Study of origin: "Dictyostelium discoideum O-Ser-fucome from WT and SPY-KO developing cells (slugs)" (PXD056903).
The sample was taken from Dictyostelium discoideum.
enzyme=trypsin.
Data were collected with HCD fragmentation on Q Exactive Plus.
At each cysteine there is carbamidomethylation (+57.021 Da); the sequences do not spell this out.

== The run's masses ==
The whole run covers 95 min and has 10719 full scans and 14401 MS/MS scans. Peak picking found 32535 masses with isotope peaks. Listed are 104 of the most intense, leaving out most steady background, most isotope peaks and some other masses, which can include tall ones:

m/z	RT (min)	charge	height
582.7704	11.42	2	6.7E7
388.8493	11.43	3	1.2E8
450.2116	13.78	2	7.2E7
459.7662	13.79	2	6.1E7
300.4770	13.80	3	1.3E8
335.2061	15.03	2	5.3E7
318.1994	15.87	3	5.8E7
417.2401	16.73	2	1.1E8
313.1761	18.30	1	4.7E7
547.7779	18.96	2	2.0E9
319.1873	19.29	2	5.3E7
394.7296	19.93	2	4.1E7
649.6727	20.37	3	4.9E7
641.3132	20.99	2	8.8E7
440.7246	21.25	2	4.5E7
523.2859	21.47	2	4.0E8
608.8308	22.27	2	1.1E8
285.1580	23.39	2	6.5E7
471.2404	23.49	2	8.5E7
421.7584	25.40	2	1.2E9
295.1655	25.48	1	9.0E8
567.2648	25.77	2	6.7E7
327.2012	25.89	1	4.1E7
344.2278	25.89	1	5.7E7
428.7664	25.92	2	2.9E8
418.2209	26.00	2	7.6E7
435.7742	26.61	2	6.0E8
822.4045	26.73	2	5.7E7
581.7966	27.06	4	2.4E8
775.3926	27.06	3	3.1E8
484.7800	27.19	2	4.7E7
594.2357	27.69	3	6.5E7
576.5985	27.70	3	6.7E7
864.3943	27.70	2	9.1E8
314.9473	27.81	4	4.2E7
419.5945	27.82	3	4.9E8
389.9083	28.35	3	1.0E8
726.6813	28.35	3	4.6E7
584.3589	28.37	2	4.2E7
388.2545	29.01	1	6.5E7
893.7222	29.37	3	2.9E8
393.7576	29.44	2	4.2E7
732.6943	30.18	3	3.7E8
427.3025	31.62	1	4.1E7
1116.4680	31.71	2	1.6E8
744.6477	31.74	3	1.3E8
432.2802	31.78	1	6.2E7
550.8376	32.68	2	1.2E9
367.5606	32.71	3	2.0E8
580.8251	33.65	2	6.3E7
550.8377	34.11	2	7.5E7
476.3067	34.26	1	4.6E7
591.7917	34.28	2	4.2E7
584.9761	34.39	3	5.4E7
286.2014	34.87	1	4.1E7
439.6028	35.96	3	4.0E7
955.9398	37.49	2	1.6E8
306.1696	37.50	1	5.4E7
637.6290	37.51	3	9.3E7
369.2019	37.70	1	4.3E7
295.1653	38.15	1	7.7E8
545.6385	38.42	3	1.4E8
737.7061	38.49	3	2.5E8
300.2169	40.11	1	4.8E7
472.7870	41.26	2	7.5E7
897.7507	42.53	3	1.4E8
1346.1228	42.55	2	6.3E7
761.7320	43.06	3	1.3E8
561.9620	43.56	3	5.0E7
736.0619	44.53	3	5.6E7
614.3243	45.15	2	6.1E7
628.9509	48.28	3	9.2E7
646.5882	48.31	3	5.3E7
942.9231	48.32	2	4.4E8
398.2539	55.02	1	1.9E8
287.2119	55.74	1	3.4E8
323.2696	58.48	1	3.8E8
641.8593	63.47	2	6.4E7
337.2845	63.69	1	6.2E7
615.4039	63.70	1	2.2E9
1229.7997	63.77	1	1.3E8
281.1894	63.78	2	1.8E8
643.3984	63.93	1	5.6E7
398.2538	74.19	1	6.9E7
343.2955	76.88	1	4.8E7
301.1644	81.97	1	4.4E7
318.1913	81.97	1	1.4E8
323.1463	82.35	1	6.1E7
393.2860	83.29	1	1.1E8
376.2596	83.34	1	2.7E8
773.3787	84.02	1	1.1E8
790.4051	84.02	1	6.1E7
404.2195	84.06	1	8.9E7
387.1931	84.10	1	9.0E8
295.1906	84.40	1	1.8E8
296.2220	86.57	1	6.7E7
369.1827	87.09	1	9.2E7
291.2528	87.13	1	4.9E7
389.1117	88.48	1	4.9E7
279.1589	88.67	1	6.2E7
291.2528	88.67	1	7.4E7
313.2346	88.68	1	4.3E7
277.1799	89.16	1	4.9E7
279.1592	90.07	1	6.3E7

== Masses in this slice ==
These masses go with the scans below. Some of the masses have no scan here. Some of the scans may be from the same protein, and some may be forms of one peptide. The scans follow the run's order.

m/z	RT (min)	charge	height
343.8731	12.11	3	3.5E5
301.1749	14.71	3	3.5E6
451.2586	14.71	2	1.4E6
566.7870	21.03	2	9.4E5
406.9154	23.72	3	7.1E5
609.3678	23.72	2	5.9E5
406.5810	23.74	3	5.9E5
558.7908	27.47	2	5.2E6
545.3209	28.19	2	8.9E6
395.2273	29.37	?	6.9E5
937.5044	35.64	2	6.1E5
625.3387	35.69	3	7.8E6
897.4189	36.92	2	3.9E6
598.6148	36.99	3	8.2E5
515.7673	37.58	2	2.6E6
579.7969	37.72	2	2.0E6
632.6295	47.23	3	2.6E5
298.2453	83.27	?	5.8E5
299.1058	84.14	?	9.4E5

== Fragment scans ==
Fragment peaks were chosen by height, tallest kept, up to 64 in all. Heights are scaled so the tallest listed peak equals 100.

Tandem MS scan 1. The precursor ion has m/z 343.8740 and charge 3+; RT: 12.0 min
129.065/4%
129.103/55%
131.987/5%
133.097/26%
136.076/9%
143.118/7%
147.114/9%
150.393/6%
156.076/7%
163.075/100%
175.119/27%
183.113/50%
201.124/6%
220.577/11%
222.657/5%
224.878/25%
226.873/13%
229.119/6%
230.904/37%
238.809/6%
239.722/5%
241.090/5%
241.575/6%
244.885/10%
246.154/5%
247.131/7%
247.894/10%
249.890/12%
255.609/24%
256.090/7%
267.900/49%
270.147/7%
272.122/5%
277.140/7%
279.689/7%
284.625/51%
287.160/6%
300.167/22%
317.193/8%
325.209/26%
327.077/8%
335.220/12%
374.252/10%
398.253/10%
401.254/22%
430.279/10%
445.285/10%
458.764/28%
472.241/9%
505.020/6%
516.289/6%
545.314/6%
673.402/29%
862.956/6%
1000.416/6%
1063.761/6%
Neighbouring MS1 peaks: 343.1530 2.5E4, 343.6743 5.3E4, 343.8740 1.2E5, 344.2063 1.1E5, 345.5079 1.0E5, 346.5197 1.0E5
Fragment ions: y1+ at 147.11, y3+ at 374.25, y4+ at 445.29, y5++ at 279.69, y6+ at 673.40, y7++ at 401.25, y8++ at 458.76, b2+ at 229.12, b4+ at 472.24, y1-H2O+ at 129.10, a2+ at 201.12
Sequences that fit: {"LDKDLAARK": "99%"}
From: Small ribosomal subunit protein eS12 (rps12, Q54PX9)

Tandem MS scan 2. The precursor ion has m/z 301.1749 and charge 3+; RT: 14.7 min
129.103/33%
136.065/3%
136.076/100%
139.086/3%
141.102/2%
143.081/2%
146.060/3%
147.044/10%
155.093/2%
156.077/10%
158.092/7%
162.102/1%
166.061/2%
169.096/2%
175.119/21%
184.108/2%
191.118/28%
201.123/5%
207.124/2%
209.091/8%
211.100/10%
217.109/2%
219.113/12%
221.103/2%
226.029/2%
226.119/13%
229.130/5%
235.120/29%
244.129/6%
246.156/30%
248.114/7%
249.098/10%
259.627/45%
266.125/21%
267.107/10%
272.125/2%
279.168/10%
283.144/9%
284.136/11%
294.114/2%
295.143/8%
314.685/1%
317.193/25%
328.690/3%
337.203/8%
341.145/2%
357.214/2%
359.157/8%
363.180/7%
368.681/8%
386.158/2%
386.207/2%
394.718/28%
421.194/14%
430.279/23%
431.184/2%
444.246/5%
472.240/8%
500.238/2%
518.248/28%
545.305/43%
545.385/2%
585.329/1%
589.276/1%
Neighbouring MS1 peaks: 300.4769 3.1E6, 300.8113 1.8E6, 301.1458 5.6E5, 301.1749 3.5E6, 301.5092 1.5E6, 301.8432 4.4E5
Against scan 1, this peptide measures about 128.10 Da lighter. Shared peaks include that scan's b4+. Shifted by that mass, divided by the ion's charge: that scan's y3+ to 246.16 (y2+ here), y4+ to 317.19 (y3+ here), y6+ to 545.31 (y5+ here), y7++ to 337.20 (y6++ here), y8++ to 394.72 (y7++ here).
Fragment ions: y1+ at 175.12, y2+ at 246.16, y3+ at 317.19, y4+ at 430.28, y5+ at 545.31, y6++ at 337.20, y7++ at 394.72, b3+ at 357.21, b4+ at 472.24, b5+ at 585.33, y1-NH3+ at 158.09, y2-NH3+ at 229.13, y7-NH3++ at 386.21, a2+ at 201.12, a4+ at 444.25, int. DKD at 359.16
Sequences that fit: {"LDKDLAAR": "99%"}
From: Small ribosomal subunit protein eS12 (rps12, Q54PX9)

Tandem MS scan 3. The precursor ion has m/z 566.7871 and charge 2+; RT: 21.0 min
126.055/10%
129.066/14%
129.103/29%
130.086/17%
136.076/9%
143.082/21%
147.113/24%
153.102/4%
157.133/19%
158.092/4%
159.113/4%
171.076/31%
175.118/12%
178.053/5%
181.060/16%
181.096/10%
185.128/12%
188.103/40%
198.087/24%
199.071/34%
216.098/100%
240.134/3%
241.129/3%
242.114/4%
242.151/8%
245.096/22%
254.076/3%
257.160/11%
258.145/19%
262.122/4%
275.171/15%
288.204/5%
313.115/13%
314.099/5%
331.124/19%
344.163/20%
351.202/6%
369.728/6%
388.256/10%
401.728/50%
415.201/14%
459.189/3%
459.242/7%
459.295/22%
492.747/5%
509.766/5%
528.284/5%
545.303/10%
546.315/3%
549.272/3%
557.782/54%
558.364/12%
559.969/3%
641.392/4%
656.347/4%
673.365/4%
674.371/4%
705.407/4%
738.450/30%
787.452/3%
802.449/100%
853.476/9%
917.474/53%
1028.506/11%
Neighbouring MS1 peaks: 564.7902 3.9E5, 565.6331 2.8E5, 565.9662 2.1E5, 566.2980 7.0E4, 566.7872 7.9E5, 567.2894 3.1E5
Fragment ions: y1+ at 147.11, y2+ at 275.17, y3+ at 388.26, y4+ at 459.30, y5+ at 558.36, y7+ at 802.45, y7++ at 401.73, y8+ at 917.47, y8++ at 459.24, y9++ at 509.77, b2+ at 216.10, b3+ at 331.12, y1-H2O+ at 129.10, y1-NH3+ at 130.09, y2-H2O+ at 257.16, y2-NH3+ at 258.15, y7-CH4SO+ at 738.45, y7-CH4SO++ at 369.73, y8-CH4SO+ at 853.48, b2-H2O+ at 198.09, b2-NH3+ at 199.07, b3-H2O+ at 313.12, b3-NH3+ at 314.10, a2+ at 188.10, parent-H2O++ at 557.78, int. AL-CO at 157.13, int. AL at 185.13, int. LQ at 242.15, int. PM[Oxidation] at 245.10, int. PM[Oxidation]V at 344.16, int. PM[Oxidation]VA at 415.20, int. DPM[Oxidation]V at 459.19, int. PM[Oxidation]VAL at 528.28, int. PM[Oxidation]VALQ at 656.35
Sequences that fit: {"NTDPM[Oxidation]VALQK": "99%"}
From: Small ribosomal subunit protein eS12 (rps12, Q54PX9)

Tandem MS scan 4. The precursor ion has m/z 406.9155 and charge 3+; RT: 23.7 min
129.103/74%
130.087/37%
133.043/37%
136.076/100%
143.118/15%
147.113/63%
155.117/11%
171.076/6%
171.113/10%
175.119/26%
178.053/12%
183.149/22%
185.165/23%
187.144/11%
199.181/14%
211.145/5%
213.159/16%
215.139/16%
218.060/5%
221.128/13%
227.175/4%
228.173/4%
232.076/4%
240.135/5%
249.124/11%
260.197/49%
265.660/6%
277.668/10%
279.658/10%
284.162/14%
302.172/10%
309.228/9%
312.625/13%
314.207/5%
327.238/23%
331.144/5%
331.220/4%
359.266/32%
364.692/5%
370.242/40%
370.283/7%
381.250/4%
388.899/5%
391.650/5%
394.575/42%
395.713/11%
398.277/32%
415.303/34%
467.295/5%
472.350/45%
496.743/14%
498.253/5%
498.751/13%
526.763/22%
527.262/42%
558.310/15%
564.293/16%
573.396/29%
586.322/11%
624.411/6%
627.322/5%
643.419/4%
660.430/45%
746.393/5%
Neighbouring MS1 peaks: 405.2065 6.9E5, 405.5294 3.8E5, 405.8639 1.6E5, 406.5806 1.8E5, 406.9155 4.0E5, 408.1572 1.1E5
Fragment ions: y1+ at 147.11, y2+ at 260.20, y3+ at 359.27, y4+ at 472.35, y5+ at 573.40, y6+ at 660.43, b2+ at 228.17, b3+ at 327.24, b4+ at 398.28, b5+ at 558.31, b5++ at 279.66, b7+ at 746.39, y1-H2O+ at 129.10, y1-NH3+ at 130.09, b2-NH3+ at 211.15, b3-H2O+ at 309.23, b3-H2O++ at 155.12, b4-NH3+ at 381.25, b6-H2O+ at 627.32, b7-H2O++ at 364.69, a4+ at 370.28, int. STL-H2O at 284.16, int. STL at 302.17, int. TLV at 314.21, int. VAC at 331.14, imm C(cam) at 133.04
Sequences that fit: {"KVVACSTLVIK with an M+1 precursor": "99%"}
From: Small ribosomal subunit protein eS12 (rps12, Q54PX9)

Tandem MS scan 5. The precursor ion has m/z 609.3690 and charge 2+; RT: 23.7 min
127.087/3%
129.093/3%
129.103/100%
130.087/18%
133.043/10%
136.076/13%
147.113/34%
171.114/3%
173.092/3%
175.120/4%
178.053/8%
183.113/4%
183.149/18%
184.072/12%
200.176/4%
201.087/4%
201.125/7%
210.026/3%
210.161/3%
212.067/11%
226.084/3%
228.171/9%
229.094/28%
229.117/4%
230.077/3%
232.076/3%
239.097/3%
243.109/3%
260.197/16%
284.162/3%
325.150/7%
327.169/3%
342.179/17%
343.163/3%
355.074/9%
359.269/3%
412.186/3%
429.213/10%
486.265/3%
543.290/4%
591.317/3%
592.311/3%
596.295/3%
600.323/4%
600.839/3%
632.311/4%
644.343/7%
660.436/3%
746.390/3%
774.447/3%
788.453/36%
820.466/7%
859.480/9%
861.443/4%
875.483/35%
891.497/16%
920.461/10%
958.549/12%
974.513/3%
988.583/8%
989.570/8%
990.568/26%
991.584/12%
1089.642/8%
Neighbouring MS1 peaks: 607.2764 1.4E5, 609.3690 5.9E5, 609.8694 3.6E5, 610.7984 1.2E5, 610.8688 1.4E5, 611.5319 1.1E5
Fragment ions: y1+ at 147.11, y2+ at 260.20, y3+ at 359.27, y6+ at 660.44, y7+ at 820.47, y8+ at 891.50, y9+ at 990.57, y10+ at 1089.64, b2+ at 228.17, b7+ at 746.39, b8+ at 859.48, b9+ at 958.55, y1-H2O+ at 129.10, y1-NH3+ at 130.09, b2-H2O+ at 210.16, a2+ at 200.18, imm C(cam) at 133.04
Sequences that fit: {"KVVACSTLVIK": "99%"}
From: Small ribosomal subunit protein eS12 (rps12, Q54PX9)
Probably mixed in: NNLSPTQTTLK (2+), giving b2+ at 229.09, b3+ at 342.18, b4+ at 429.21, y7+ at 788.45, y8+ at 875.48

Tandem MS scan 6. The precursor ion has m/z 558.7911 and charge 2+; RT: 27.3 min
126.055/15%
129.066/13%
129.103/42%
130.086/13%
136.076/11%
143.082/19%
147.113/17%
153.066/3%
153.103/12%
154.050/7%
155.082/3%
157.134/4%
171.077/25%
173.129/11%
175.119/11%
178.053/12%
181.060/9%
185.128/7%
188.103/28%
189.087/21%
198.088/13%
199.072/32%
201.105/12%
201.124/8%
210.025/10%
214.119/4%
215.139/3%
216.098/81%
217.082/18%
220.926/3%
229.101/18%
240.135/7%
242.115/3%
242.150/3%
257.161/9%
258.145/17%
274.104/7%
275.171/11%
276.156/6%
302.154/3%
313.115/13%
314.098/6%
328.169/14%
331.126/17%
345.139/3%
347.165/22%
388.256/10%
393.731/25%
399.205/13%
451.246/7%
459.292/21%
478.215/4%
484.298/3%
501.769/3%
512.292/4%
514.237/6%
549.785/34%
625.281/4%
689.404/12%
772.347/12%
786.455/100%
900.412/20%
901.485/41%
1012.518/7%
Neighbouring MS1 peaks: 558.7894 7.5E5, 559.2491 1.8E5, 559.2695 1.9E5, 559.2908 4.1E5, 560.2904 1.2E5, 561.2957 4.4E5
Against scan 3, the neutral mass is about 15.99 Da lighter. The peaks in common include that scan's b2+, b3+, y1+, y2+, y3+ and y4+. Shifted by that mass, divided by the ion's charge: scan 3's y7+ to 786.46, y7++ to 393.73, y8+ to 901.49, y8++ to 451.25, y9++ to 501.77.
Fragment ions: y1+ at 147.11, y2+ at 275.17, y3+ at 388.26, y4+ at 459.29, y6+ at 689.40, y7+ at 786.46, y7++ at 393.73, y8+ at 901.49, y8++ at 451.25, y9++ at 501.77, b2+ at 216.10, b3+ at 331.13, y1-H2O+ at 129.10, y1-NH3+ at 130.09, y2-H2O+ at 257.16, y2-NH3+ at 258.15, b2-H2O+ at 198.09, b2-NH3+ at 199.07, b3-H2O+ at 313.12, b3-NH3+ at 314.10, a2+ at 188.10, parent-H2O++ at 549.79, int. AL-CO at 157.13, int. AL at 185.13, int. PM-CO at 201.11, int. PM at 229.10, int. LQ at 242.15, int. MVA at 302.15, int. PMV at 328.17, int. PMVA at 399.21, int. PMVAL at 512.29
Sequences that fit: {"NTDPMVALQK": "99%"}
From: Small ribosomal subunit protein eS12 (rps12, Q54PX9)
Probably mixed in: SEGAFFSDEK (2+), giving b2+ at 217.08, b3+ at 274.10, y2+ at 276.16, b4+ at 345.14, y4+ at 478.22, y5+ at 625.28, y6+ at 772.35, y8+ at 900.41

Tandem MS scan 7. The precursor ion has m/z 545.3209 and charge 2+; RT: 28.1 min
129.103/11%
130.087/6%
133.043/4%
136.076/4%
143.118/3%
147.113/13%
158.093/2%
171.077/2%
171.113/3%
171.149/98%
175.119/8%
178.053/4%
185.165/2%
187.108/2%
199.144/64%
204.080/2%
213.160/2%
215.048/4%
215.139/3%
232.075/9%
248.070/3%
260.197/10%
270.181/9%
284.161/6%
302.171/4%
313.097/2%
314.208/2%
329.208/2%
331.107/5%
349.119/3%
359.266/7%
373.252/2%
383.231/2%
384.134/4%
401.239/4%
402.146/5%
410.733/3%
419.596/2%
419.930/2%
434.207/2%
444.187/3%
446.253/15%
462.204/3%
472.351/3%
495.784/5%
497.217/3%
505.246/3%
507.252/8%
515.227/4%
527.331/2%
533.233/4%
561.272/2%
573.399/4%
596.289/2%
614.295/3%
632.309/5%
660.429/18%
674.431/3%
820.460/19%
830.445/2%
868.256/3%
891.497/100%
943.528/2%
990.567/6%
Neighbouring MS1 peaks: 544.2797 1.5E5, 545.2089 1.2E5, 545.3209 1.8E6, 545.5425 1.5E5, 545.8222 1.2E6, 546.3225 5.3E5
Relative to scan 5, the neutral mass is about 128.10 Da lighter. Shared peaks include scan 5's y1+, y2+, y3+, y6+, y7+, y8+ and y9+. Shifted by that mass: scan 5's b9+ to 830.45 (b8+ here).
Fragment ions: y1+ at 147.11, y2+ at 260.20, y3+ at 359.27, y4+ at 472.35, y5+ at 573.40, y6+ at 660.43, y7+ at 820.46, y7++ at 410.73, y8+ at 891.50, y8++ at 446.25, y9+ at 990.57, y9++ at 495.78, b2+ at 199.14, b3+ at 270.18, b8+ at 830.45, b9+ at 943.53, y1-H2O+ at 129.10, y1-NH3+ at 130.09, a2+ at 171.15, int. VA-CO at 143.12, int. VA at 171.11, int. LV-CO at 185.17, int. AC-CO at 204.08, int. LV at 213.16, int. TL at 215.14, int. AC at 232.08, int. CS at 248.07, int. STL-H2O at 284.16, int. STL at 302.17, int. TLV at 314.21, int. CST-H2O at 331.11, int. CST at 349.12, int. STLV at 401.24, int. CSTL at 462.20, imm C(cam) at 133.04
Sequences that fit: {"VVACSTLVIK": "99%"}
From: Small ribosomal subunit protein eS12 (rps12, Q54PX9)

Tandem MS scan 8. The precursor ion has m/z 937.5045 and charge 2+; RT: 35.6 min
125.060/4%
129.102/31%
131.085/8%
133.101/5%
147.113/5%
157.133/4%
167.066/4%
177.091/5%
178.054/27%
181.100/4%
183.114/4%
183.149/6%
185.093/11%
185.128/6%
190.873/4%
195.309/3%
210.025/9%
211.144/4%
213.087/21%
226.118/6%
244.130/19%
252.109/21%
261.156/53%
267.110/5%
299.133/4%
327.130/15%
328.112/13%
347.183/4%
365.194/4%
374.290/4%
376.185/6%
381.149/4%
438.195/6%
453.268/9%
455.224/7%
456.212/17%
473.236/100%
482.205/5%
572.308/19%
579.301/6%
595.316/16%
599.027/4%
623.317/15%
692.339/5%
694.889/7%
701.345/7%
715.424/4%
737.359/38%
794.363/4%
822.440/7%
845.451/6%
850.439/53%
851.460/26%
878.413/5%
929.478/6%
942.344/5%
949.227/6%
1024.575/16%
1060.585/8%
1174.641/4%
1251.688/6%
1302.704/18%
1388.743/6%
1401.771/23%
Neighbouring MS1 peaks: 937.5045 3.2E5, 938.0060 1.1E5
Fragment ions: y1+ at 147.11, y2+ at 261.16, y3+ at 376.19, y4+ at 473.24, y5+ at 572.31, y6+ at 701.35, y9+ at 1024.58, y11+ at 1251.69, y12+ at 1388.74, y12++ at 694.89, y15++ at 845.45, b2+ at 185.13, b6+ at 623.32, b7+ at 737.36, b8+ at 850.44, b10+ at 1060.59, b12+ at 1302.70, b13+ at 1401.77, y1-H2O+ at 129.10, y2-NH3+ at 244.13, y4-H2O+ at 455.22, y4-NH3+ at 456.21, b9-H2O+ at 929.48, a2+ at 157.13, a6+ at 595.32, int. IP-CO at 183.15, int. PD-CO at 185.09, int. IP at 211.14, int. PD at 213.09, int. HN at 252.11, int. EH at 267.11, int. PDN at 327.13, int. HNI at 365.19, int. PLIE at 453.27
Sequences that fit: {"ALATEHNIPLIEVPDNK": "99%"}
From: Small ribosomal subunit protein eS12 (rps12, Q54PX9)

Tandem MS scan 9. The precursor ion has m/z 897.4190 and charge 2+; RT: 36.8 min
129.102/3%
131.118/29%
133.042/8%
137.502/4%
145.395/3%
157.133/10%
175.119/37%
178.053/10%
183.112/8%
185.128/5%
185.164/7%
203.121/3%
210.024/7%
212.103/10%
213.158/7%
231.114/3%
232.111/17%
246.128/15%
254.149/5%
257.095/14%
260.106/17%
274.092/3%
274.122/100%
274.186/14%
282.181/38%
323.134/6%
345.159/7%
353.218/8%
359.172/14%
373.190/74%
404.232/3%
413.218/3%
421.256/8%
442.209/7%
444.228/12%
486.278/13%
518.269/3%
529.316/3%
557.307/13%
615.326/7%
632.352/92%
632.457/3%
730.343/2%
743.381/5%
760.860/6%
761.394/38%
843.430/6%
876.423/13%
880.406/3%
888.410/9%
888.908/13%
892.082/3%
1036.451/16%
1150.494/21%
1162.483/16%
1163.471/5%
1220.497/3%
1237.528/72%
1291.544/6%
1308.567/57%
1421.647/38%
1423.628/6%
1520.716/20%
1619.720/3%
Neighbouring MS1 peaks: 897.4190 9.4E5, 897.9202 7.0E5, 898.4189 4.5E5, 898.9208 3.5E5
Fragment ions: y1+ at 175.12, y2+ at 274.19, y3+ at 421.26, y5+ at 632.35, y6+ at 761.39, y7+ at 876.42, y8+ at 1036.45, y9+ at 1150.49, y10+ at 1237.53, y11+ at 1308.57, y12+ at 1421.65, y13+ at 1520.72, y13++ at 760.86, b2+ at 274.12, b3+ at 373.19, b4+ at 486.28, b5+ at 557.31, b10+ at 1162.48, b14+ at 1619.72, y3-NH3+ at 404.23, y4-NH3+ at 518.27, y5-NH3+ at 615.33, y6-H2O+ at 743.38, y10-NH3+ at 1220.50, y11-NH3+ at 1291.54, a2+ at 246.13, a5+ at 529.32, parent-H2O++ at 888.41, parent-NH3++ at 888.91, int. LA-CO at 157.13, int. LA at 185.13, int. VL-CO at 185.16, int. PN at 212.10, int. VL at 213.16, int. CV-CO at 232.11, int. CV at 260.11, int. PNF at 359.17, int. CVLA at 444.23, imm C(cam) at 133.04
Sequences that fit: {"LCVLASNCDEPNFVR": "99%"}
From: Small ribosomal subunit protein eS12 (rps12, Q54PX9)

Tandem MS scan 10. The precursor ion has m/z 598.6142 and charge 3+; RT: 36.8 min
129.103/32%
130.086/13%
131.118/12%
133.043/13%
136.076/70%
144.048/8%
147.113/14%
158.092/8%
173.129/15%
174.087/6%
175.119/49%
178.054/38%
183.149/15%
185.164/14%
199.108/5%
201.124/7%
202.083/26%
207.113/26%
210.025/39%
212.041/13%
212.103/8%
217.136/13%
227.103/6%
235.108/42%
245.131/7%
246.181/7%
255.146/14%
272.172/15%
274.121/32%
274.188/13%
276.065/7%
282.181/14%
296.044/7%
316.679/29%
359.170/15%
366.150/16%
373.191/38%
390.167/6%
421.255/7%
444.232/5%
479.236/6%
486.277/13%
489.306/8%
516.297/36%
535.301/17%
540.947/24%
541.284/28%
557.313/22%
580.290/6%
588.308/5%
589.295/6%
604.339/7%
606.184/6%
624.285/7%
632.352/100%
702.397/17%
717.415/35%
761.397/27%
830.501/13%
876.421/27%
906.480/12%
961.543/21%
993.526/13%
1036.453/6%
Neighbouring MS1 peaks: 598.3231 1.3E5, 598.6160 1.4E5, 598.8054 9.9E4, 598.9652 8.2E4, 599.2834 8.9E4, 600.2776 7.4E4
Same neutral mass as scan 9, at another charge and at about the same time. Recurring here: that scan's b5+, y1+, y2+, y3+, y5+, y6+, y7+ and y8+.
Fragment ions: y1+ at 175.12, y2+ at 274.19, y3+ at 421.26, y4+ at 535.30, y5+ at 632.35, y5++ at 316.68, y6+ at 761.40, y7+ at 876.42, y8+ at 1036.45, b2+ at 274.12, b3+ at 373.19, b4+ at 486.28, b5+ at 557.31, y1-NH3+ at 158.09, int. PNF at 359.17, int. CVLA at 444.23, imm C(cam) at 133.04
Sequences that fit: {"LCVLASNCDEPNFVR": "99%"}
From: Small ribosomal subunit protein eS12 (rps12, Q54PX9)
Probably mixed in: YAMILDSGVVK (2+), giving y1+ at 147.11, b2+ at 235.11, y2+ at 246.18, b3+ at 366.15, b4+ at 479.24, y5+ at 489.31, y7+ at 717.42, y8+ at 830.50, y9+ at 961.54

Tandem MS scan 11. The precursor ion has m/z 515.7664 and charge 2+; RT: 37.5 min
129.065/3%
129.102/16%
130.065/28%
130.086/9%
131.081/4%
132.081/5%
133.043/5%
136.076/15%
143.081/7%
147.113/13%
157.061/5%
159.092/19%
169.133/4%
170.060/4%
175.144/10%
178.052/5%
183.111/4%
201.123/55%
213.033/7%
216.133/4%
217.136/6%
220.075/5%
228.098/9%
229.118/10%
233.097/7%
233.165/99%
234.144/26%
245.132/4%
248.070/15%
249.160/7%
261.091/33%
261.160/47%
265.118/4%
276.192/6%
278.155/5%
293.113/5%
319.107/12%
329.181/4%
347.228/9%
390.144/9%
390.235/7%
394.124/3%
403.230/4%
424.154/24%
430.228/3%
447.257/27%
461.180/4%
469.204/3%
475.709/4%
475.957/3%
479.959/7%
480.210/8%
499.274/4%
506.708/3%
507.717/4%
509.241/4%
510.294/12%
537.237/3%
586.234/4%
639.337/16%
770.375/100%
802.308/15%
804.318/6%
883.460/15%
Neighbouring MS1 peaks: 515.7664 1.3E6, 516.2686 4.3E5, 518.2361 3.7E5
Fragment ions: y1+ at 147.11, y2+ at 234.14, y3+ at 347.23, y4+ at 510.29, y5+ at 639.34, y6+ at 770.38, y7+ at 883.46, b2+ at 261.16, y1-H2O+ at 129.10, y1-NH3+ at 130.09, y2-H2O+ at 216.13, a2+ at 233.17, int. IS-H2O at 183.11, int. IS at 201.12, int. LM-CO at 217.14, int. ME-CO at 233.10, int. LM at 245.13, int. ME at 261.09, int. EY-CO at 265.12, int. EY at 293.11, int. MEY at 424.15, int. LMEY at 537.24, imm Y at 136.08
Sequences that fit: {"FLMEYISK": "99%"}
From: Small ribosomal subunit protein eS12 (rps12, Q54PX9)

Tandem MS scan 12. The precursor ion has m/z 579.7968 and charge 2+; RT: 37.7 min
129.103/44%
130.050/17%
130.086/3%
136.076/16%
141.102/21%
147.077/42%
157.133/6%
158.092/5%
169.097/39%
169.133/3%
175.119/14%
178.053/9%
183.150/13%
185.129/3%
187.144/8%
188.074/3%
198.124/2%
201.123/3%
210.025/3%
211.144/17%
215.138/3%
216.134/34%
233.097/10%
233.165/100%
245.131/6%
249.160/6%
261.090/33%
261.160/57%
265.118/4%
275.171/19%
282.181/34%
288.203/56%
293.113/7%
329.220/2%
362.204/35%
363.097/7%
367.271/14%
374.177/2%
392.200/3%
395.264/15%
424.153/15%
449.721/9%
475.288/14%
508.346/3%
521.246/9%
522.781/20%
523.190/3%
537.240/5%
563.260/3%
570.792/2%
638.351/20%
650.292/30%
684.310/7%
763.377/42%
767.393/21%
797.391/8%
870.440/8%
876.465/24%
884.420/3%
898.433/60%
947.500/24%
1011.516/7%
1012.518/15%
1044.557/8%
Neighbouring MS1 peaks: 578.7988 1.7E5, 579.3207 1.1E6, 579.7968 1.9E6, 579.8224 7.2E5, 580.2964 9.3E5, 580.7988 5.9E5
Relative to scan 11, this peptide measures about 128.06 Da heavier. The peaks in common include that scan's b2+. Moved by the same mass: that scan's y1+ to 275.17 (y2+ here), y2+ to 362.20 (y3+ here), y3+ to 475.29 (y4+ here), y4+ to 638.35 (y5+ here), y5+ to 767.39 (y6+ here).
Fragment ions: y1+ at 147.08, y2+ at 275.17, y3+ at 362.20, y4+ at 475.29, y5+ at 638.35, y6+ at 767.39, y7+ at 898.43, y7++ at 449.72, y8+ at 1011.52, b2+ at 261.16, b3+ at 392.20, b4+ at 521.25, b5+ at 684.31, b6+ at 797.39, b7+ at 884.42, b8+ at 1012.52, y1-NH3+ at 130.05, a2+ at 233.17, parent-H2O++ at 570.79, int. SK-H2O at 198.12, int. IS at 201.12, int. SK at 216.13, int. ME-CO at 233.10, int. LM at 245.13, int. ME at 261.09, int. EY-CO at 265.12, int. EY at 293.11, int. ISK at 329.22, int. LME at 374.18, int. MEY at 424.15, int. LMEY at 537.24, imm Y at 136.08
Sequences that fit: {"FLMEYISKQ": "99%"}
From: Small ribosomal subunit protein eS12 (rps12, Q54PX9)
Probably mixed in: LPAIISCDLR (2+), giving y1+ at 175.12, b2+ at 211.14, b3+ at 282.18, y2+ at 288.20, b4+ at 395.26, b5+ at 508.35, y4+ at 563.26, y5+ at 650.29, y6+ at 763.38, b8+ at 870.44, y7+ at 876.47, y8+ at 947.50, y9+ at 1044.56

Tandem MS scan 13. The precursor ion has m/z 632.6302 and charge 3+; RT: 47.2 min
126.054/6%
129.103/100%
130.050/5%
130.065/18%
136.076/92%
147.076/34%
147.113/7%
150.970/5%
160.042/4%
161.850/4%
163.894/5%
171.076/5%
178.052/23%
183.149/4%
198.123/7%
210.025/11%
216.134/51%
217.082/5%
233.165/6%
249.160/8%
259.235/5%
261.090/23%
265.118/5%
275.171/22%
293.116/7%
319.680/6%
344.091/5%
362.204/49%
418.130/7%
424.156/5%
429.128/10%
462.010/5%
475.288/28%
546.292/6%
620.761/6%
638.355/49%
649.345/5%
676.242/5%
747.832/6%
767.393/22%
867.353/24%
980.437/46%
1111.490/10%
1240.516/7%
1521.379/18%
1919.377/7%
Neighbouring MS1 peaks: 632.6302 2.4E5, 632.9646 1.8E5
Against scan 12, this peptide measures about 737.29 Da heavier. The peaks in common include that scan's y1+, y2+, y3+, y4+, y5+ and y6+.
Fragment ions: y1+ at 147.08, y2+ at 275.17, y3+ at 362.20, y4+ at 475.29, y5+ at 638.36, y5++ at 319.68, y6+ at 767.39, b2+ at 217.08, y1-NH3+ at 130.05, b4-H2O+ at 429.13, b7-H2O+ at 867.35, b8-H2O+ at 980.44, b10-H2O+ at 1240.52, b10-H2O++ at 620.76, int. SK-H2O at 198.12, int. SK at 216.13, int. ME at 261.09, int. EY-CO at 265.12, int. EY at 293.12, int. MEY at 424.16, imm Y at 136.08
Sequences that fit: {"ESDDYKFLMEYISKQ": "99%"}
From: Small ribosomal subunit protein eS12 (rps12, Q54PX9)

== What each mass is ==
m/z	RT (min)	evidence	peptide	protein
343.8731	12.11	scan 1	LDKDLAARK	rps12
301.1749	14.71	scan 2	LDKDLAAR	rps12
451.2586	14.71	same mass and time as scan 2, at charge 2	LDKDLAAR	rps12
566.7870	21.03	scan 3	NTDPM[Oxidation]VALQK	rps12
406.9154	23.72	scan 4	KVVACSTLVIK with an M+1 precursor	rps12
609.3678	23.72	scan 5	KVVACSTLVIK	rps12
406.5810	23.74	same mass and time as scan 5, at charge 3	KVVACSTLVIK	rps12
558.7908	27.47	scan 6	NTDPMVALQK	rps12
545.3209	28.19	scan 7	VVACSTLVIK	rps12
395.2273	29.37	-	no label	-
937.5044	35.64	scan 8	ALATEHNIPLIEVPDNK	rps12
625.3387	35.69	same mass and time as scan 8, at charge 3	ALATEHNIPLIEVPDNK	rps12
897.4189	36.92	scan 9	LCVLASNCDEPNFVR	rps12
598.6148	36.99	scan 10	LCVLASNCDEPNFVR	rps12
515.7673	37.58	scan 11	FLMEYISK	rps12
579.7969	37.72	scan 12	FLMEYISKQ	rps12
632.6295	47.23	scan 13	ESDDYKFLMEYISKQ	rps12
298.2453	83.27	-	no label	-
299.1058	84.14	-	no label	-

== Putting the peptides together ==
- Scans 1, 2, 3, 4, 5, 6, 7, 8, 9, 10, 11, 12 and 13: 10 peptides of Small ribosomal subunit protein eS12 (rps12, Q54PX9). These scans cover residues 16-25, 54-68, 72-88, 99-117 and 122-136 of its 136 residues.